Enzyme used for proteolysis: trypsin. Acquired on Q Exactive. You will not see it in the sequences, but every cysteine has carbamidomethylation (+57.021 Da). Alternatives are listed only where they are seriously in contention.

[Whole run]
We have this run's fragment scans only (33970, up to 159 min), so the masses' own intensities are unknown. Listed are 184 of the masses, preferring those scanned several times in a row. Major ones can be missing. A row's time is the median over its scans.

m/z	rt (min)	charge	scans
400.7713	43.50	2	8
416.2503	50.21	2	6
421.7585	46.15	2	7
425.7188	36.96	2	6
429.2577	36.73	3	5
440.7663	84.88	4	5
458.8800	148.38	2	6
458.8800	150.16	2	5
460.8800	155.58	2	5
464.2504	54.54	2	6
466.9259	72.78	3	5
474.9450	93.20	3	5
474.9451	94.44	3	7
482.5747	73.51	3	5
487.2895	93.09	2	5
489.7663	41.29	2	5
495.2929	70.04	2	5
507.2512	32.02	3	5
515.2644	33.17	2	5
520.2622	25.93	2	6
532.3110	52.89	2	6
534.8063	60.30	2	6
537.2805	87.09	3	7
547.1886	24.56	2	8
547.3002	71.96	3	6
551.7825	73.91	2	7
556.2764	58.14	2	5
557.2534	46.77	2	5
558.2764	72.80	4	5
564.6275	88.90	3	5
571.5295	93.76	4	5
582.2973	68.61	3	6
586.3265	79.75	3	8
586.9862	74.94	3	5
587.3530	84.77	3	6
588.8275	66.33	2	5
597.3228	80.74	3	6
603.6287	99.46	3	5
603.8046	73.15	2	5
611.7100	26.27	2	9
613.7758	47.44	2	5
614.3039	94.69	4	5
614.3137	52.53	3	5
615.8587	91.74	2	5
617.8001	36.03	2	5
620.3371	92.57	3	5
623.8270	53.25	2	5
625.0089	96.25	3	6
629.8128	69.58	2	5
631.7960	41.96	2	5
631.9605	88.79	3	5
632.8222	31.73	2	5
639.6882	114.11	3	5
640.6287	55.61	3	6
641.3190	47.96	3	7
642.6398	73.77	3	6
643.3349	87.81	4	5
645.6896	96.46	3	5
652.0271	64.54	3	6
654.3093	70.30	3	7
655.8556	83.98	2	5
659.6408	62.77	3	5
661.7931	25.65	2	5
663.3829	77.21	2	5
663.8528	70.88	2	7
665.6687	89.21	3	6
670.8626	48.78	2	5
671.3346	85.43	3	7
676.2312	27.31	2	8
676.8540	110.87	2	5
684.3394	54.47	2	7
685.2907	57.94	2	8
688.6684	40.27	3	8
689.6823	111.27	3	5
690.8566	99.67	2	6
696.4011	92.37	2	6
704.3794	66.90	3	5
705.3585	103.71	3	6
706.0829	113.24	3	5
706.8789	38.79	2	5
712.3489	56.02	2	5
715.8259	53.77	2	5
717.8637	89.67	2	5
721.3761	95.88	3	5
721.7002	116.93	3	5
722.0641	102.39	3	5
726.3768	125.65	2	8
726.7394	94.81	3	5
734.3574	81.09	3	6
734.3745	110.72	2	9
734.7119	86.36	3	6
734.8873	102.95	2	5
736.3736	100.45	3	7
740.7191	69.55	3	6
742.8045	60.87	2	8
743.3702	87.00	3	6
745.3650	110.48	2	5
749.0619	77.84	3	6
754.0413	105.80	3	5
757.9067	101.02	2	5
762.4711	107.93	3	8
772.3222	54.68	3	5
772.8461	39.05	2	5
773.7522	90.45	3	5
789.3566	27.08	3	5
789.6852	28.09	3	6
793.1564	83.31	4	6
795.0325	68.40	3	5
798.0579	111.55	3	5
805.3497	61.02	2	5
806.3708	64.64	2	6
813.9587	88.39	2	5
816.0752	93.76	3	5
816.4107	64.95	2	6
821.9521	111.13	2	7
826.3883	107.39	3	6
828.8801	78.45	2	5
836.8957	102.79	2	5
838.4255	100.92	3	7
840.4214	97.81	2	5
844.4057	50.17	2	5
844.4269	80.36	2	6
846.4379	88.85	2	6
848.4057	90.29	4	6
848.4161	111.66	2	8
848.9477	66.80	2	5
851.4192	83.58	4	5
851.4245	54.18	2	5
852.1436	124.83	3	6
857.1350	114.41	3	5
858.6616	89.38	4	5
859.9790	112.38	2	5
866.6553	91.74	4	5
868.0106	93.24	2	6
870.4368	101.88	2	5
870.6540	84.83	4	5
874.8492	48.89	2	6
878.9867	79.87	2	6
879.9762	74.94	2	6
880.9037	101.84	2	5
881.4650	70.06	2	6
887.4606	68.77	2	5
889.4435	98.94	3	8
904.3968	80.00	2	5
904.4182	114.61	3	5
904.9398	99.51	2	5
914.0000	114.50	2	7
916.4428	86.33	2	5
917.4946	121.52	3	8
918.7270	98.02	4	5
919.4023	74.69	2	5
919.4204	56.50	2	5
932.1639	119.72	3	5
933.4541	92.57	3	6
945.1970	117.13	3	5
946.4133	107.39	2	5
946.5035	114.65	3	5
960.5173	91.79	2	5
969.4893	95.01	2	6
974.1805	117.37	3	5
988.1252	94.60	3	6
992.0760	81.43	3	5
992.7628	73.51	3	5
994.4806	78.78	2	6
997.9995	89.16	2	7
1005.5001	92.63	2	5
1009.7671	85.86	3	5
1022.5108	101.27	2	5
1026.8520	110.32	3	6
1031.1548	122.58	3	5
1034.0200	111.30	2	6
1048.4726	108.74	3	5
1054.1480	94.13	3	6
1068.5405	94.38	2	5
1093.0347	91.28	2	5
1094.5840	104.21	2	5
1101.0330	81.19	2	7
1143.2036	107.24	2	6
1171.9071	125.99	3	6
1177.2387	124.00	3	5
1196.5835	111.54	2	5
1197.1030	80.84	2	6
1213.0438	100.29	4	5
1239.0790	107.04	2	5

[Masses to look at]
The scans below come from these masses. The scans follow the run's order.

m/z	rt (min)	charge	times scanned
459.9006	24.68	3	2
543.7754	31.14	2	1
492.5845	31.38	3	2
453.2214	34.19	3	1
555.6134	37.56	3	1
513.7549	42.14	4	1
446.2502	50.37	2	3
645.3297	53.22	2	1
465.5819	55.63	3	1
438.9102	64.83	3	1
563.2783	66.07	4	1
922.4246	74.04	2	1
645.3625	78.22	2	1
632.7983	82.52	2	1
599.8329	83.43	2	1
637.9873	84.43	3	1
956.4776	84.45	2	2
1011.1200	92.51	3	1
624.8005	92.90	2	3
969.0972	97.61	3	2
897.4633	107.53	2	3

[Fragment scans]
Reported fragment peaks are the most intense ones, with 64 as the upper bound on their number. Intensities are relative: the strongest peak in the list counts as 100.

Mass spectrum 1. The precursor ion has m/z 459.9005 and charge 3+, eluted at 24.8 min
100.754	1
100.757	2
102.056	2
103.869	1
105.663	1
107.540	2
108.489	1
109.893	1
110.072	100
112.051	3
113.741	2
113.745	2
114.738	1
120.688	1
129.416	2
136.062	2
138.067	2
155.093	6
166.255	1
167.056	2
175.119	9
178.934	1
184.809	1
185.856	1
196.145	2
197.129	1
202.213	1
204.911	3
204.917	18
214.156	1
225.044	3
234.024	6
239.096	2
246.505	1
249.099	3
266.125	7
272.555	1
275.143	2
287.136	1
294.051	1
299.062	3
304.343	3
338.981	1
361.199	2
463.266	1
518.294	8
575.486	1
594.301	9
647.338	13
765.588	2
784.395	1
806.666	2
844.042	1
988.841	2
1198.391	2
Fragment annotation: immonium H = 110.07 | y(5) = 647.34 | y(1) = 175.12 | b(6) = 594.30 | y(4) = 518.29 | b(2) = 266.13 | b(2)-17 = 249.10 | b(3)-18 = 361.20 | immonium E = 102.06 | y(2)-17 = 287.14 | y(6) = 784.40
Interpretation: HQLSGAHETIER, highly likely, 90%

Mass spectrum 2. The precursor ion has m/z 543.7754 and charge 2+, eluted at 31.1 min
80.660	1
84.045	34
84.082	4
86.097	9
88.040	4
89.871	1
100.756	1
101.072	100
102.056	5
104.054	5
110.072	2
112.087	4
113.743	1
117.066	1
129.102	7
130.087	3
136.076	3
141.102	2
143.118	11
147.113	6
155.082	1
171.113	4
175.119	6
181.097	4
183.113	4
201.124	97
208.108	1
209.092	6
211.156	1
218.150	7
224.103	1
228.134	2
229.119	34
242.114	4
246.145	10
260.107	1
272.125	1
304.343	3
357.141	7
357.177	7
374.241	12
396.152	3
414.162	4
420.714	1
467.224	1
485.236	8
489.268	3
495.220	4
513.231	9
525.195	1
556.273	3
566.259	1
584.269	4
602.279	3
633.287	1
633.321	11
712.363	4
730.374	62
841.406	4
Fragment annotation: immonium Q = 101.07 | a(2) = 201.12 | y(8) = 730.37 | immonium Q-17 = 84.05 | b(2) = 229.12 | y(4) = 374.24 | int VA-28 = 143.12 | y(7) = 633.32 | int PGSDGV = 513.23 | immonium L/I = 86.10 | int PGSD = 357.14 | y(2) = 218.15 | b(3) = 357.18 | y(1)-18 = 129.10 | y(1) = 147.11 | int PGSDG = 414.16 | y(9)-17 = 841.41 | immonium K-17 = 84.08 | y(8)-18 = 712.36 | int PGS = 242.11 | int VA = 171.11 | a(1) = 88.04 | y(1)-17 = 130.09 | y(5) = 489.27 | int GVA = 228.13 | int DGV = 272.13 | int PGS-18 = 224.10 | y(9)-18^2 = 420.71 | int PG = 155.08
Interpretation: DLQPGSDGVAK, almost certain, 99%

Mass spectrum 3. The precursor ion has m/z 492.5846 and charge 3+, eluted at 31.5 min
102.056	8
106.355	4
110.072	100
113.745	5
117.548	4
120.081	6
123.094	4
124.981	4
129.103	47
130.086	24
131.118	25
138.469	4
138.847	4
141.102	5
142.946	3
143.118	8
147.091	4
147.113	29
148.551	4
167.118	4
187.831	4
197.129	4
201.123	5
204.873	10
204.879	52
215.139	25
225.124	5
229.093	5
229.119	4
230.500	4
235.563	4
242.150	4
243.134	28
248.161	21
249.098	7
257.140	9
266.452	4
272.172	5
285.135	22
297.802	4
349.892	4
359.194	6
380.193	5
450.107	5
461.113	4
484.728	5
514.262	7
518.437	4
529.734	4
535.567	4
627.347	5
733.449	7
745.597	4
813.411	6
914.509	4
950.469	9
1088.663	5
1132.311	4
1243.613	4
Fragment annotation: immonium H = 110.07 | y(1)-18 = 129.10 | y(1) = 147.11 | y(1)-17 = 130.09 | y(2) = 248.16 | y(8) = 950.47 | immonium E = 102.06 | y(4) = 514.26 | y(7) = 813.41 | y(3)-18 = 359.19 | immonium F = 120.08 | y(5) = 627.35 | int IHE = 380.19 | b(2)-17 = 225.12 | b(2) = 242.15
Interpretation: LQHFHADIHETK, almost certain, 98%

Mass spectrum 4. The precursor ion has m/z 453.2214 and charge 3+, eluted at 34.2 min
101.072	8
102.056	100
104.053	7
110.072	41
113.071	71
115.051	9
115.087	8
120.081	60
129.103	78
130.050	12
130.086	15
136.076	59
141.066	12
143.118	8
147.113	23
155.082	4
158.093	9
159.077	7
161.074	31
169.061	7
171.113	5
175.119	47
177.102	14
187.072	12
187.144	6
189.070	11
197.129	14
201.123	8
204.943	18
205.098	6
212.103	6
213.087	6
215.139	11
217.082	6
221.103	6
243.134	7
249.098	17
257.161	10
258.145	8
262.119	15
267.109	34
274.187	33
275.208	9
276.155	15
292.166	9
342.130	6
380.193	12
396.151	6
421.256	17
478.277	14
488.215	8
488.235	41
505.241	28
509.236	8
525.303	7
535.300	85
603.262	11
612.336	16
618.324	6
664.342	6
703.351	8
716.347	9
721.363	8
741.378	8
Fragment annotation: immonium E = 102.06 | y(5) = 535.30 | immonium F = 120.08 | y(1) = 175.12 | immonium H = 110.07 | y(2) = 274.19 | y(3) = 421.26 | int GGF = 262.12 | y(4) = 478.28 | b(3) = 380.19 | a(2) = 215.14 | y(2)-17 = 257.16 | y(1)-17 = 158.09 | immonium Q = 101.07 | y(7)-18 = 703.35 | y(7) = 721.36 | b(4) = 509.24 | b(2) = 243.13 | int EHE = 396.15 | y(6) = 664.34
Interpretation: LEHEQGEGGFVR, almost certain, 99%

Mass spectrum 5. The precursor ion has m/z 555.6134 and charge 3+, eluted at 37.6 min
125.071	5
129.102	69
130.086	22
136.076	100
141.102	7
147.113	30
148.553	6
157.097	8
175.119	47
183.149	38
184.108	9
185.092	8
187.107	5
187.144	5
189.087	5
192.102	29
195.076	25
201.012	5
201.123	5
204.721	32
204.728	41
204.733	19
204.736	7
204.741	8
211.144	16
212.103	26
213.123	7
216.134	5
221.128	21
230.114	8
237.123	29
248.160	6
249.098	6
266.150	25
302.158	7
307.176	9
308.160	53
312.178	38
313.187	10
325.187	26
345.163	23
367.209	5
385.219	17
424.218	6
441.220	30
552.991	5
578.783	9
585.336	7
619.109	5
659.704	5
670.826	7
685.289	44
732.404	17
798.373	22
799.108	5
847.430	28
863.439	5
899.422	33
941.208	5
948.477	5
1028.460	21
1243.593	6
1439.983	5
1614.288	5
Fragment annotation: b(3)-17 = 308.16 | y(1) = 175.12 | y(5) = 685.29 | y(2) = 312.18 | y(7) = 899.42 | y(3) = 441.22 | b(3) = 325.19 | b(2) = 212.10 | b(2)-17 = 195.08 | y(6) = 798.37 | y(8) = 1028.46 | int PSK = 313.19 | b(3)-18 = 307.18 | y(9)^2 = 578.78 | a(2) = 184.11 | y(11)^2 = 670.83 | y(10) = 1243.59
Interpretation: NPLPSKETIEDEHR, almost certain, 99%

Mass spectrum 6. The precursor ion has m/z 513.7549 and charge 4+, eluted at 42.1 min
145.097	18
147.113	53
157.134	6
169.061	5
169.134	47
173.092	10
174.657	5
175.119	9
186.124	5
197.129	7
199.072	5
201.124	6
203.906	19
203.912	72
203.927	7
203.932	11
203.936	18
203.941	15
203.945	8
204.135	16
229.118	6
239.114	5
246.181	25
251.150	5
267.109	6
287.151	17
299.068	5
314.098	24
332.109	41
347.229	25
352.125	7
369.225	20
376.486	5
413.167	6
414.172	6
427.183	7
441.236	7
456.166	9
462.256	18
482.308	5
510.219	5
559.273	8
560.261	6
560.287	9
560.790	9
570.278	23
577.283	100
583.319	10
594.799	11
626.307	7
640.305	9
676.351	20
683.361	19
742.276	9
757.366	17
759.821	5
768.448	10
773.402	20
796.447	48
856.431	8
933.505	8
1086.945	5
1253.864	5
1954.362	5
Fragment annotation: y(5) = 577.28 | y(1) = 147.11 | b(6) = 796.45 | int PV-28 = 169.13 | int DDT = 332.11 | y(2) = 246.18 | y(3) = 347.23 | int DDT-18 = 314.10 | b(4) = 570.28 | y(6) = 676.35 | y(7) = 773.40 | b(5) = 683.36 | y(4) = 462.26 | b(2)-17 = 287.15 | a(6) = 768.45 | b(10)^2 = 640.31 | b(9)^2+i = 560.79 | b(9)^2 = 560.29 | y(5)-18 = 559.27 | b(7) = 933.51 | b(3) = 441.24 | int PV = 197.13 | int PVDD = 427.18 | int TV = 201.12 | int HE = 267.11 | int IH = 251.15 | int HE-28 = 239.11
Interpretation: FRHELIHEGCPVDDTVK, almost certain, 99%

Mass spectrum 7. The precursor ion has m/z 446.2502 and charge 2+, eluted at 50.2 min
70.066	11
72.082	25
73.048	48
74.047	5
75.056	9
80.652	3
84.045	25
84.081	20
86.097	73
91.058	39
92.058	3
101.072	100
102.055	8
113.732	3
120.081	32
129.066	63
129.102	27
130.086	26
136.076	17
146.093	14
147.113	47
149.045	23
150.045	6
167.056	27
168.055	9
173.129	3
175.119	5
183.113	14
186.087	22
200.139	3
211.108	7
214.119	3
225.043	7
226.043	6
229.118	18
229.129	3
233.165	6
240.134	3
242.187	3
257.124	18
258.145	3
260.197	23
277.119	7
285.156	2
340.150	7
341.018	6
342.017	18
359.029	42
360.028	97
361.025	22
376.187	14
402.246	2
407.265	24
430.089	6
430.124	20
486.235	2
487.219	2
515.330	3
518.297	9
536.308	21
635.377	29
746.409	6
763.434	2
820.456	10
Fragment annotation: a(2) = 101.07 | immonium L/I = 86.10 | b(2) = 129.07 | y(1) = 147.11 | immonium F = 120.08 | y(5) = 635.38 | y(1)-18 = 129.10 | y(1)-17 = 130.09 | immonium V = 72.08 | immonium E-18 = 84.05 | y(3) = 407.27 | y(2) = 260.20 | int GQ = 186.09 | y(4) = 536.31 | immonium K-17 = 84.08 | int VE = 229.12 | b(3) = 257.12 | int VEF = 376.19 | y(7) = 820.46 | y(4)-18 = 518.30 | immonium E = 102.06 | int EF = 277.12 | int VE-18 = 211.11 | y(6)-17 = 746.41 | a(3) = 229.13 | y(2)-18 = 242.19 | y(6) = 763.43 | int GQV = 285.16
Interpretation: AGQVEFLK, almost certain, 99%

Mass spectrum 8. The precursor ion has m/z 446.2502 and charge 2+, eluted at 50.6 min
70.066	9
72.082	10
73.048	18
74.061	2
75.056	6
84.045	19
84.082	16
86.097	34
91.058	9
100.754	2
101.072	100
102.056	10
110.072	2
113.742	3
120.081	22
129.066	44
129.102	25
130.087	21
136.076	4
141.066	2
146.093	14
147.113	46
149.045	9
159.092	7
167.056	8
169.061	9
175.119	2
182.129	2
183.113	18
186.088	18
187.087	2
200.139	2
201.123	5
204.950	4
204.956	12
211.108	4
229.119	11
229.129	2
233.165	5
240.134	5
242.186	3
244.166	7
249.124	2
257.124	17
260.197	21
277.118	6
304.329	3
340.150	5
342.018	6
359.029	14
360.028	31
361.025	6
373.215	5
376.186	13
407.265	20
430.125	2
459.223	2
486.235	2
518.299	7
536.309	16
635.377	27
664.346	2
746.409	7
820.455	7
The same precursor as scan 7 and at about the same time. Shared peaks include that scan's b(2), b(3), y(1), y(2), y(3), y(4), y(5) and y(7).
Fragment annotation: a(2) = 101.07 | y(1) = 147.11 | b(2) = 129.07 | immonium L/I = 86.10 | y(5) = 635.38 | y(1)-18 = 129.10 | immonium F = 120.08 | y(1)-17 = 130.09 | y(2) = 260.20 | y(3) = 407.27 | immonium E-18 = 84.05 | int GQ = 186.09 | b(3) = 257.12 | y(4) = 536.31 | immonium K-17 = 84.08 | int VEF = 376.19 | int VE = 229.12 | immonium V = 72.08 | immonium E = 102.06 | y(4)-18 = 518.30 | y(6)-17 = 746.41 | y(7) = 820.46 | int EF = 277.12 | int VE-28 = 201.12 | y(6)-18^2 = 373.22 | int VE-18 = 211.11 | y(2)-18 = 242.19 | a(3) = 229.13 | int EF-28 = 249.12
Interpretation: AGQVEFLK, almost certain, 99%

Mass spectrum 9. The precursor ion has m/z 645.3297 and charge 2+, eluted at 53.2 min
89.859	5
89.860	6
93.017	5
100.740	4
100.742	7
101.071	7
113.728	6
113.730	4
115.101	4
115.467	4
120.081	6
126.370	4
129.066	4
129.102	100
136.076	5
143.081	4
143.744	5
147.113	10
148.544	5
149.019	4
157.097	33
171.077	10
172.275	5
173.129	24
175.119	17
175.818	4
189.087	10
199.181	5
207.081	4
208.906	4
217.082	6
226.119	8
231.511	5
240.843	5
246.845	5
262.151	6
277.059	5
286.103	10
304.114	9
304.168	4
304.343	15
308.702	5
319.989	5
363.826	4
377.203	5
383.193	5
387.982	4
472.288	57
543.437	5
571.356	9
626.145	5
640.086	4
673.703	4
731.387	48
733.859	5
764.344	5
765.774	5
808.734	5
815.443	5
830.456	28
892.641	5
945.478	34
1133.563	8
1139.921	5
Fragment annotation: a(2) = 129.10 | y(4) = 472.29 | y(6) = 731.39 | y(8) = 945.48 | b(2) = 157.10 | y(7) = 830.46 | y(1) = 175.12 | int ST = 189.09 | int ST-18 = 171.08 | int STD-18 = 286.10 | y(5) = 571.36 | int STD = 304.11 | y(10) = 1133.56 | b(3)-18 = 226.12 | int TD = 217.08 | y(2) = 262.15
Interpretation: GVSTDVCVPISR, almost certain, 99%

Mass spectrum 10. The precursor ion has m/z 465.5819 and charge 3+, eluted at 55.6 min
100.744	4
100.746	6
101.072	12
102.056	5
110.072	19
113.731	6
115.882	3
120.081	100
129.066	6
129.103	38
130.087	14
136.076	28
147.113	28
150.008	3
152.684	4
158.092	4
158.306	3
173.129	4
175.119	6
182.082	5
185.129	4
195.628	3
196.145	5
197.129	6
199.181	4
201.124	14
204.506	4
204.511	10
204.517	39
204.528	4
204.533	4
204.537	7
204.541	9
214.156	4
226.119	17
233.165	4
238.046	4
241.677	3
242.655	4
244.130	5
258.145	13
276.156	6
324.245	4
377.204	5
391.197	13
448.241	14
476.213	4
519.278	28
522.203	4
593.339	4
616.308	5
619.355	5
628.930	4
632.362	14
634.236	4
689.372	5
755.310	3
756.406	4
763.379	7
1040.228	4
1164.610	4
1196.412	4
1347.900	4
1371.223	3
Fragment annotation: immonium F = 120.08 | y(1)-18 = 129.10 | y(1) = 147.11 | y(5) = 519.28 | int PQ = 226.12 | y(1)-17 = 130.09 | y(6) = 632.36 | y(4) = 448.24 | b(3) = 391.20 | y(2)-18 = 258.15 | immonium Q = 101.07 | b(6) = 763.38 | y(2) = 276.16 | y(3) = 377.20 | int KD = 244.13 | immonium E = 102.06 | b(5) = 616.31 | int LA = 185.13
Interpretation: FKDPQFLAATEK, almost certain, 99%

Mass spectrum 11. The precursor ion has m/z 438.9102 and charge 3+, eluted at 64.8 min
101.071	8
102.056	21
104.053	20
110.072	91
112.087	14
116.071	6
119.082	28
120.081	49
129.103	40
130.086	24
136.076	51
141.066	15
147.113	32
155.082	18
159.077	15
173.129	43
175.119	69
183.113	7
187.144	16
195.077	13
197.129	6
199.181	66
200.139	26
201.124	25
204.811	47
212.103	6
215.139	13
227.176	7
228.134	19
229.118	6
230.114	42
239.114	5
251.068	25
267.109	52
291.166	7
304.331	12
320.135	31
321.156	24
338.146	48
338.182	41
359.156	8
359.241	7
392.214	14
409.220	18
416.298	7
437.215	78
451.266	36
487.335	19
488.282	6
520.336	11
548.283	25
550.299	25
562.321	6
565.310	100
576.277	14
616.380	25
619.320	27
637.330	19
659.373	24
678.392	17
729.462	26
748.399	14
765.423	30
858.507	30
Fragment annotation: y(4) = 565.31 | immonium H = 110.07 | b(4) = 437.22 | y(1) = 175.12 | b(2) = 267.11 | immonium Y = 136.08 | b(3) = 338.15 | int LS-28 = 173.13 | y(2) = 338.18 | y(3) = 451.27 | b(3)-18 = 320.14 | y(6) = 765.42 | b(6)-18 = 619.32 | int LN-28 = 200.14 | int LS = 201.12 | b(5) = 550.30 | y(4)-17 = 548.28 | y(2)-17 = 321.16 | immonium E = 102.06 | int LN = 228.13 | b(6) = 637.33 | a(4) = 409.22 | y(5) = 678.39 | immonium R-17 = 112.09 | y(6)-17 = 748.40 | int LS-18 = 183.11 | a(2) = 239.11
Interpretation: HEAVLSLNLYR, almost certain, 99%

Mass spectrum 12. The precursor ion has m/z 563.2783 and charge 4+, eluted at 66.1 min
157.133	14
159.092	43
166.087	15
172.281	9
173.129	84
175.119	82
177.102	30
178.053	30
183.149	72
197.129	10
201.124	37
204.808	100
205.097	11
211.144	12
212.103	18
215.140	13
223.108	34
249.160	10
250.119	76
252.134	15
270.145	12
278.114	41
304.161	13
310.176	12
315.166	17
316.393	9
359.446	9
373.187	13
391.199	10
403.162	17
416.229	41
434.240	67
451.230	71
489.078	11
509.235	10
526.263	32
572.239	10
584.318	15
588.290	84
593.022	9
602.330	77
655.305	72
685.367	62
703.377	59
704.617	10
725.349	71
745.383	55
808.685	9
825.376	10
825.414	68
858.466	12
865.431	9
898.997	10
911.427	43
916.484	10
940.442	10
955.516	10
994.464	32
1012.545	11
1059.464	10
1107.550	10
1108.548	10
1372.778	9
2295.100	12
Fragment annotation: y(4) = 588.29 | y(1) = 175.12 | b(6) = 602.33 | y(5) = 725.35 | y(3) = 451.23 | b(4) = 434.24 | b(7)-18 = 685.37 | b(7) = 703.38 | y(6) = 911.43 | immonium W = 159.09 | b(4)-18 = 416.23 | y(7)-64 = 994.46 | int TPA-18 = 252.13 | b(6)-18 = 584.32 | y(2) = 304.16 | int TPA = 270.15 | y(8)-64+i = 1108.55 | int NYL = 391.20 | y(8)-64 = 1107.55 | b(9) = 916.48
Interpretation: KGFTPATVNYLM[+15.9949]WHHFER, almost certain, 99%
Probable co-eluting peptide: KADPNEPISWELYK [z=3] - y(2) = 310.18 | b(3) = 315.17 | b(5) = 526.26 | b(6) = 655.31 | y(6) = 825.41

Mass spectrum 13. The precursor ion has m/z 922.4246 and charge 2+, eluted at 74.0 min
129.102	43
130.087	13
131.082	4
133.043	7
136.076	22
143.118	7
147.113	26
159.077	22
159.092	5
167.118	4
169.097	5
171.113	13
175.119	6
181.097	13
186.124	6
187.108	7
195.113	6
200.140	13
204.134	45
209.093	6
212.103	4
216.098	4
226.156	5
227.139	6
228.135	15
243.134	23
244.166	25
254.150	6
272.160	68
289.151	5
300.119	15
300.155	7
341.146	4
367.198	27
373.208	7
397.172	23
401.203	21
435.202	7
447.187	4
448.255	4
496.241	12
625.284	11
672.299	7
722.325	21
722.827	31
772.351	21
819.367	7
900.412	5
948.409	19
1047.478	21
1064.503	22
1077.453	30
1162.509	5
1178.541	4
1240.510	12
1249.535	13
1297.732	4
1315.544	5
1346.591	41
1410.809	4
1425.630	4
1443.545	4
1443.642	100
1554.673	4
Fragment annotation: y(12) = 1443.64 | b(3) = 272.16 | y(2) = 204.13 | y(1)-18 = 129.10 | y(11) = 1346.59 | y(12)^2+i = 722.83 | y(3) = 367.20 | y(1) = 147.11 | a(3) = 244.17 | int PPSD = 397.17 | int IE = 243.13 | immonium Y = 136.08 | b(2) = 159.08 | y(8) = 1047.48 | y(12)^2 = 722.33 | y(6) = 772.35 | b(4) = 401.20 | int PSD = 300.12 | y(10) = 1249.54 | y(1)-17 = 130.09 | int GI = 171.11 | y(4) = 496.24 | y(5) = 625.28 | int GIE = 300.16 | int PPSDFQ = 672.30 | int GI-28 = 143.12 | y(2)-17 = 187.11 | a(4) = 373.21 | int PP = 195.11 | y(2)-18 = 186.12 | b(3)-18 = 254.15 | y(9) = 1162.51 | y(7) = 900.41 | y(12)-18 = 1425.63 | y(13)-18 = 1554.67 | int PSDF = 447.19 | int PP-28 = 167.12 | a(2) = 131.08
Interpretation: TGIEPPSDFQFEEYGK, almost certain, 99%

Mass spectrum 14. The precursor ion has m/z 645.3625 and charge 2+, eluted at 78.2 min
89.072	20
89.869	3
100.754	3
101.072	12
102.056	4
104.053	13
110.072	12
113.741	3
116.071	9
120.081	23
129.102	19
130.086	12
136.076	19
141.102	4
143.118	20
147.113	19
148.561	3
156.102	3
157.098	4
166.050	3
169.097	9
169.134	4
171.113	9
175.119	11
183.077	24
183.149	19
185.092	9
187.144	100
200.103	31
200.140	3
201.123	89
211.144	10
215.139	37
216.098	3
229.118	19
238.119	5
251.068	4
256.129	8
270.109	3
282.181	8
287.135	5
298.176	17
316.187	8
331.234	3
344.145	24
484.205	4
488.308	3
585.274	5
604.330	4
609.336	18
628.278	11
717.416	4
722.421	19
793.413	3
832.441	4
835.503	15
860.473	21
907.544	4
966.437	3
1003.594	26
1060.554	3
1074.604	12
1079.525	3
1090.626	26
Fragment annotation: b(2) = 200.10 | y(9) = 1003.59 | y(10) = 1090.63 | b(2)-17 = 183.08 | immonium F = 120.08 | y(6) = 722.42 | y(5) = 609.34 | y(7) = 835.50 | immonium Q = 101.07 | y(1) = 175.12 | int PAL = 282.18 | int SPA = 256.13 | b(3) = 287.14 | int SPA-18 = 238.12 | b(3)-17 = 270.11
Interpretation: AQSPALISLSFR, almost certain, 98%
Probable co-eluting peptide: DIDLDLTGDLAK [z=2] - y(1) = 147.11 | b(2) = 229.12 | y(3) = 331.23 | b(3) = 344.15 | y(6) = 604.33 | y(7) = 717.42 | y(8) = 832.44 | y(10) = 1060.55

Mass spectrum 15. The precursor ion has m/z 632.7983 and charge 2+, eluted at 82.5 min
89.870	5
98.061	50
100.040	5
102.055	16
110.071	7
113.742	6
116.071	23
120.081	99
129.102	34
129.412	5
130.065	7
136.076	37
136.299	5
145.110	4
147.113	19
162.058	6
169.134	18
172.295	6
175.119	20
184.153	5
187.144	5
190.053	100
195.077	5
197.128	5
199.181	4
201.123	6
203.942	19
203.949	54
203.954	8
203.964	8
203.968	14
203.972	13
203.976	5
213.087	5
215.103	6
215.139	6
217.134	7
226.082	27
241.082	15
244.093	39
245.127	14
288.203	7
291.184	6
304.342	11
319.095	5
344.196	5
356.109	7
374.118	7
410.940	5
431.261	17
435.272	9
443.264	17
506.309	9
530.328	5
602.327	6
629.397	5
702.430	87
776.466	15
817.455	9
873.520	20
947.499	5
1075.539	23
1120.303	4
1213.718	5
Fragment annotation: b(1) = 190.05 | immonium F = 120.08 | y(6) = 702.43 | y(9) = 1075.54 | y(1) = 175.12 | immonium E = 102.06 | y(7) = 817.46 | y(3) = 435.27 | y(4) = 506.31 | y(2) = 288.20 | int EED-18 = 356.11 | int EED = 374.12 | a(1) = 162.06 | b(2) = 319.10
Interpretation: [+42.0106]-M[+15.9949]EEDPVAFLR, almost certain, 99%

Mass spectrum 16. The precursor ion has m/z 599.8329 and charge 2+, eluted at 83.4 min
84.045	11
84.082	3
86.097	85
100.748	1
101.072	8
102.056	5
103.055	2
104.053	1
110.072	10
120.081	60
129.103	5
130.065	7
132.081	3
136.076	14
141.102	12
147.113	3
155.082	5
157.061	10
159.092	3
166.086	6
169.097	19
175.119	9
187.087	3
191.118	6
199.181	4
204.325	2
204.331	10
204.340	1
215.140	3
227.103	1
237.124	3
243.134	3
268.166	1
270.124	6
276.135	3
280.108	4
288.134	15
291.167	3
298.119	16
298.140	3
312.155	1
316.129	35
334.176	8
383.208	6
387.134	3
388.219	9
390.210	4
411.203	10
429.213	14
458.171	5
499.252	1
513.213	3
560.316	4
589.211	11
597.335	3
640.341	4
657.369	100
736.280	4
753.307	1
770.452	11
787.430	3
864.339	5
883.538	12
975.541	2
Fragment annotation: y(6) = 657.37 | immonium L/I = 86.10 | b(2) = 316.13 | b(2)-18 = 298.12 | a(2) = 288.13 | b(3) = 429.21 | y(8) = 883.54 | immonium E-18 = 84.05 | y(7) = 770.45 | b(3)-18 = 411.20 | y(1) = 175.12 | immonium Q = 101.07 | a(1) = 102.06 | int PG = 155.08 | y(6)-17 = 640.34 | y(5) = 560.32 | y(3) = 390.21 | immonium W = 159.09 | int IPG = 268.17
Interpretation: EWLIPGLSQR, almost certain, 99%

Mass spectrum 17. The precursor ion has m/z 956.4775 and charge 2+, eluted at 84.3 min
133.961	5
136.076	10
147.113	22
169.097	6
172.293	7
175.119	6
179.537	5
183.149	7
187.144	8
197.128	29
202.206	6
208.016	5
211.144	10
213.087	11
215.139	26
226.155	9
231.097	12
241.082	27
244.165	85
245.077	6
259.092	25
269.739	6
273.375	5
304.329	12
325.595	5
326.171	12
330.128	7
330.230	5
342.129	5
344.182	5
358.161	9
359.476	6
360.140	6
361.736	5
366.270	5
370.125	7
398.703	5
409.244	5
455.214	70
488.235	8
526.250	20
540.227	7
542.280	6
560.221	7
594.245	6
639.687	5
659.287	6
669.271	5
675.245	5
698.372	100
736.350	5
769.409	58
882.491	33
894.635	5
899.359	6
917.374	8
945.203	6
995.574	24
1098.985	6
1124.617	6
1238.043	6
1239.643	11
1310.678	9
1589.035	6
Fragment annotation: y(6) = 698.37 | y(2) = 244.17 | b(4)-18 = 455.21 | y(7) = 769.41 | y(8) = 882.49 | b(2)-18 = 197.13 | int EE-18 = 241.08 | b(2) = 215.14 | int EE = 259.09 | y(9) = 995.57 | y(1) = 147.11 | int TE = 231.10 | b(3)-18 = 326.17 | int DP = 213.09 | y(11) = 1239.64 | int PI = 211.14 | int DEL = 358.16 | y(12) = 1310.68 | y(2)-18 = 226.16 | a(2) = 187.14 | b(8) = 917.37 | y(4) = 488.24 | int PI-28 = 183.15 | int EEA = 330.13 | int AP = 169.10 | y(10) = 1124.62 | b(8)-18 = 899.36 | int DE = 245.08 | int TEE = 360.14 | b(3) = 344.18 | int EDP = 342.13
Interpretation: LTEEEADELLAPIEDPK, almost certain, 99%

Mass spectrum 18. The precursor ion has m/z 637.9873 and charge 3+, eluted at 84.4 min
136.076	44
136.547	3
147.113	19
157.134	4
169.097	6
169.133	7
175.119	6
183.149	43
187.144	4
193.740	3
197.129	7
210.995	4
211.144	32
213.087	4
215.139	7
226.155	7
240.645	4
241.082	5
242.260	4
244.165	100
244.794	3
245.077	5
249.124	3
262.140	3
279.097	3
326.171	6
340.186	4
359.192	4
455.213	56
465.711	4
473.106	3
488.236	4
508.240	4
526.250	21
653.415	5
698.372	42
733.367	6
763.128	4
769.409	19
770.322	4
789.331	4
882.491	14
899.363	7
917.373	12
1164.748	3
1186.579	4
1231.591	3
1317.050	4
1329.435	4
The same neutral mass as scan 17, in a different charge state and at about the same time. The peaks in common include that scan's b(2), b(8), y(1), y(2), y(4), y(6), y(7) and y(8).
Fragment annotation: y(2) = 244.17 | b(4)-18 = 455.21 | int PI-28 = 183.15 | y(6) = 698.37 | int PI = 211.14 | y(7) = 769.41 | y(1) = 147.11 | y(8) = 882.49 | b(8) = 917.37 | b(2)-18 = 197.13 | y(2)-18 = 226.16 | b(8)-18 = 899.36 | b(2) = 215.14 | int AP = 169.10 | b(3)-18 = 326.17 | int DE = 245.08 | y(4) = 488.24 | int DP = 213.09 | y(3) = 359.19 | a(2) = 187.14 | int PIE = 340.19 | b(7)-18 = 770.32
Interpretation: LTEEEADELLAPIEDPK, almost certain, 99%

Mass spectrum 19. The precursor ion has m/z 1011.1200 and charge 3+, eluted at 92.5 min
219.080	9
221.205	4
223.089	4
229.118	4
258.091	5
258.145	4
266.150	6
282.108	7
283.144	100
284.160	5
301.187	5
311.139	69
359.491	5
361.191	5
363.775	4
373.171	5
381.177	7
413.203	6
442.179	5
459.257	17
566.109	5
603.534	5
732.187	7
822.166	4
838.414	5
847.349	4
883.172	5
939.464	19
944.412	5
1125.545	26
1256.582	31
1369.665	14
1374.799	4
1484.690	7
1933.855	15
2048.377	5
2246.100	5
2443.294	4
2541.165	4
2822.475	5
Fragment annotation: a(2) = 283.14 | b(2) = 311.14 | y(11) = 1256.58 | y(10) = 1125.55 | y(9) = 939.46 | y(5) = 459.26 | y(12) = 1369.67 | int MS = 219.08 | y(13) = 1484.69 | int IDPS = 413.20 | y(3) = 301.19 | int SGID = 373.17 | y(8) = 838.41 | y(3)-17 = 284.16 | b(3) = 442.18 | int ID = 229.12 | int SGI = 258.15
Interpretation: FYMSGIDPSVESTMDIMWTNQHGTGPK via the M+2 peak, highly likely, 90%

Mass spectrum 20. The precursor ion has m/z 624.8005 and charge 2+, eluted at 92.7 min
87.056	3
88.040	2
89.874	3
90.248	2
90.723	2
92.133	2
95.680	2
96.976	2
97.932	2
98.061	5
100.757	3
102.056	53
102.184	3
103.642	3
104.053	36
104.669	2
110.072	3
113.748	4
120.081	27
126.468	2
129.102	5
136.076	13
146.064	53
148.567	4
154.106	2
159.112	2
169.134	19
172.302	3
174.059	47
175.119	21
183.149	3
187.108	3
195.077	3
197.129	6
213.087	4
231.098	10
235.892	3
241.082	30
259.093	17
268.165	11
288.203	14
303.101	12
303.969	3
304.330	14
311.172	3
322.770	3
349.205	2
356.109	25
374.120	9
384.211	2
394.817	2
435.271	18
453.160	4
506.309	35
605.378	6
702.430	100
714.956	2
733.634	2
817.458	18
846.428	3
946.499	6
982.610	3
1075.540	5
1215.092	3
Against scan 15, this peptide measures about 16.00 Da lighter. The peaks in common include scan 15's y(1), y(2), y(3), y(4), y(6), y(7) and y(9). Shifted by that mass: that scan's b(1) to 174.06, b(2) to 303.10.
Fragment annotation: y(6) = 702.43 | immonium E = 102.06 | a(1) = 146.06 | b(1) = 174.06 | immonium M = 104.05 | y(4) = 506.31 | int EE-18 = 241.08 | immonium F = 120.08 | int EED-18 = 356.11 | y(1) = 175.12 | int PV-28 = 169.13 | y(7) = 817.46 | y(3) = 435.27 | int EE = 259.09 | y(2) = 288.20 | b(2) = 303.10 | int PVA = 268.17 | int EE-28 = 231.10 | int EED = 374.12 | y(5) = 605.38 | y(8) = 946.50 | int PV = 197.13 | y(9) = 1075.54 | int DP = 213.09 | immonium D = 88.04
Interpretation: [+42.0106]-MEEDPVAFLR, almost certain, 99%

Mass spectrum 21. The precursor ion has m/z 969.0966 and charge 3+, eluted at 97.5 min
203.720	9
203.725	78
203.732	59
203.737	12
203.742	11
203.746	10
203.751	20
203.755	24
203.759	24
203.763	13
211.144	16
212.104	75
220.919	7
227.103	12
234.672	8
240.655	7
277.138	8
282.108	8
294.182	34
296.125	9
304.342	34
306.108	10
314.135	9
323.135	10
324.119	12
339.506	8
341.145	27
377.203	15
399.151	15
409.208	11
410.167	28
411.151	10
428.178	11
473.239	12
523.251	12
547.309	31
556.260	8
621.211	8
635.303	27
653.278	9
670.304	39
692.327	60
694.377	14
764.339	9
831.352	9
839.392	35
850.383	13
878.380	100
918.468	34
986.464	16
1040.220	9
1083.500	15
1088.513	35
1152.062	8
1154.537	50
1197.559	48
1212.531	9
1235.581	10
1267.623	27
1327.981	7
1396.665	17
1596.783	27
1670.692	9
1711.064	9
Fragment annotation: b(6) = 878.38 | y(6) = 692.33 | y(10) = 1197.56 | y(7) = 839.39 | b(8) = 1088.51 | y(2) = 294.18 | y(5) = 635.30 | int ENP = 341.15 | y(8) = 986.46 | int GPED = 399.15 | a(6) = 850.38 | int PLFD = 473.24 | y(3) = 409.21 | b(9) = 1235.58 | int ENP-18 = 323.14 | b(5) = 764.34 | y(14) = 1670.69
Interpretation: EREYWNPLFDDENPNFFGPEDFK, almost certain, 99%

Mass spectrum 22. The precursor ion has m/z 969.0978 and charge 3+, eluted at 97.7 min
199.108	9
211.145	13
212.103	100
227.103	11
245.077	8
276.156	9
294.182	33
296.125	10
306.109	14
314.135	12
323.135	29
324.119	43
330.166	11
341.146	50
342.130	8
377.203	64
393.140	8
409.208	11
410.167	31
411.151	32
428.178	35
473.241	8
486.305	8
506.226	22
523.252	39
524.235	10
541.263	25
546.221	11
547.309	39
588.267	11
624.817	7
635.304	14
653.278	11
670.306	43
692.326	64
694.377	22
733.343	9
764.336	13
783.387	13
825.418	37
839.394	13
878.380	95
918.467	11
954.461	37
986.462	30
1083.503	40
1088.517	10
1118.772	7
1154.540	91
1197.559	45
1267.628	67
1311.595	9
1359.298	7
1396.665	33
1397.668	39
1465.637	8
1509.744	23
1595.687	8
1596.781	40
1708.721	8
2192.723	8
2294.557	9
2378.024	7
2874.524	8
The same precursor as scan 21 and at about the same time. The peaks in common include that scan's b(8), y(2), y(3), y(5), y(6), y(7), y(8) and y(10).
Fragment annotation: b(6) = 878.38 | y(6) = 692.33 | int ENP = 341.15 | y(10) = 1197.56 | int PED-18 = 324.12 | y(2) = 294.18 | y(8) = 986.46 | int ENP-18 = 323.14 | y(5) = 635.30 | y(7) = 839.39 | b(5) = 764.34 | y(3) = 409.21 | int PLFDD = 588.27 | b(8) = 1088.52 | y(11) = 1311.60 | b(11) = 1465.64 | int PED = 342.13 | b(13) = 1708.72 | int PLFD = 473.24
Interpretation: EREYWNPLFDDENPNFFGPEDFK, almost certain, 99%

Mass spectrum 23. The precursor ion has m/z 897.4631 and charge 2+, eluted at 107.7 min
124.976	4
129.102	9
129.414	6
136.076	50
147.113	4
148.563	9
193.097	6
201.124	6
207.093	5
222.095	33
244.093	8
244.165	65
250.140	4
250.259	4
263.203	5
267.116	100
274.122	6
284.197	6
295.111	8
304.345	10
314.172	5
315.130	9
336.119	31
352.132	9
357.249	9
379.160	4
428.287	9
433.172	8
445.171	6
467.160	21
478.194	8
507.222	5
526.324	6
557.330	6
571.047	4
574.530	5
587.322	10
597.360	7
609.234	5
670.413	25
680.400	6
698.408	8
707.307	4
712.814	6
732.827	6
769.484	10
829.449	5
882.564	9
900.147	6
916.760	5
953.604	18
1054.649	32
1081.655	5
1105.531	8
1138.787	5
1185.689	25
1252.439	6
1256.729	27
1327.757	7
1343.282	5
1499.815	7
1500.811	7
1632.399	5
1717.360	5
Fragment annotation: a(2) = 267.12 | y(2) = 244.17 | immonium Y = 136.08 | y(10) = 1054.65 | int YGD = 336.12 | y(12) = 1256.73 | y(6) = 670.41 | y(11) = 1185.69 | b(4) = 467.16 | y(9) = 953.60 | y(7) = 769.48 | b(3) = 352.13 | y(3) = 357.25 | int GDAA = 315.13 | y(1)-18 = 129.10 | y(4) = 428.29 | y(8) = 882.56 | b(2) = 295.11 | int GDA = 244.09 | y(15)+i = 1500.81 | y(15) = 1499.82 | y(13) = 1327.76 | y(5) = 557.33 | int AAM = 274.12 | int ALV = 284.20 | b(6) = 609.23 | int LEA = 314.17 | y(1) = 147.11
Interpretation: MYGDAAMTALVLEALPK, almost certain, 99%

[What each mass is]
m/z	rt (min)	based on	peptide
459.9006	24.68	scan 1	HQLSGAHETIER
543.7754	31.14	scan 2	DLQPGSDGVAK
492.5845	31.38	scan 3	LQHFHADIHETK
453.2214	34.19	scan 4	LEHEQGEGGFVR
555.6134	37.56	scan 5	NPLPSKETIEDEHR
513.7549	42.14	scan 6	FRHELIHEGCPVDDTVK
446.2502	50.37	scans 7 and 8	AGQVEFLK
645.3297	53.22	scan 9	GVSTDVCVPISR
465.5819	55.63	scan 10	FKDPQFLAATEK
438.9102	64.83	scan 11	HEAVLSLNLYR
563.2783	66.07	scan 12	KGFTPATVNYLM[+15.9949]WHHFER
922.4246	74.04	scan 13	TGIEPPSDFQFEEYGK
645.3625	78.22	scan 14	AQSPALISLSFR
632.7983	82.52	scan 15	[+42.0106]-M[+15.9949]EEDPVAFLR
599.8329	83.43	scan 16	EWLIPGLSQR
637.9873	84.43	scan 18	LTEEEADELLAPIEDPK
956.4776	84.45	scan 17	LTEEEADELLAPIEDPK
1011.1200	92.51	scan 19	FYMSGIDPSVESTMDIMWTNQHGTGPK via the M+2 peak
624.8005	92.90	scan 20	[+42.0106]-MEEDPVAFLR
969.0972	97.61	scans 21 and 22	EREYWNPLFDDENPNFFGPEDFK
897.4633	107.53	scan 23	MYGDAAMTALVLEALPK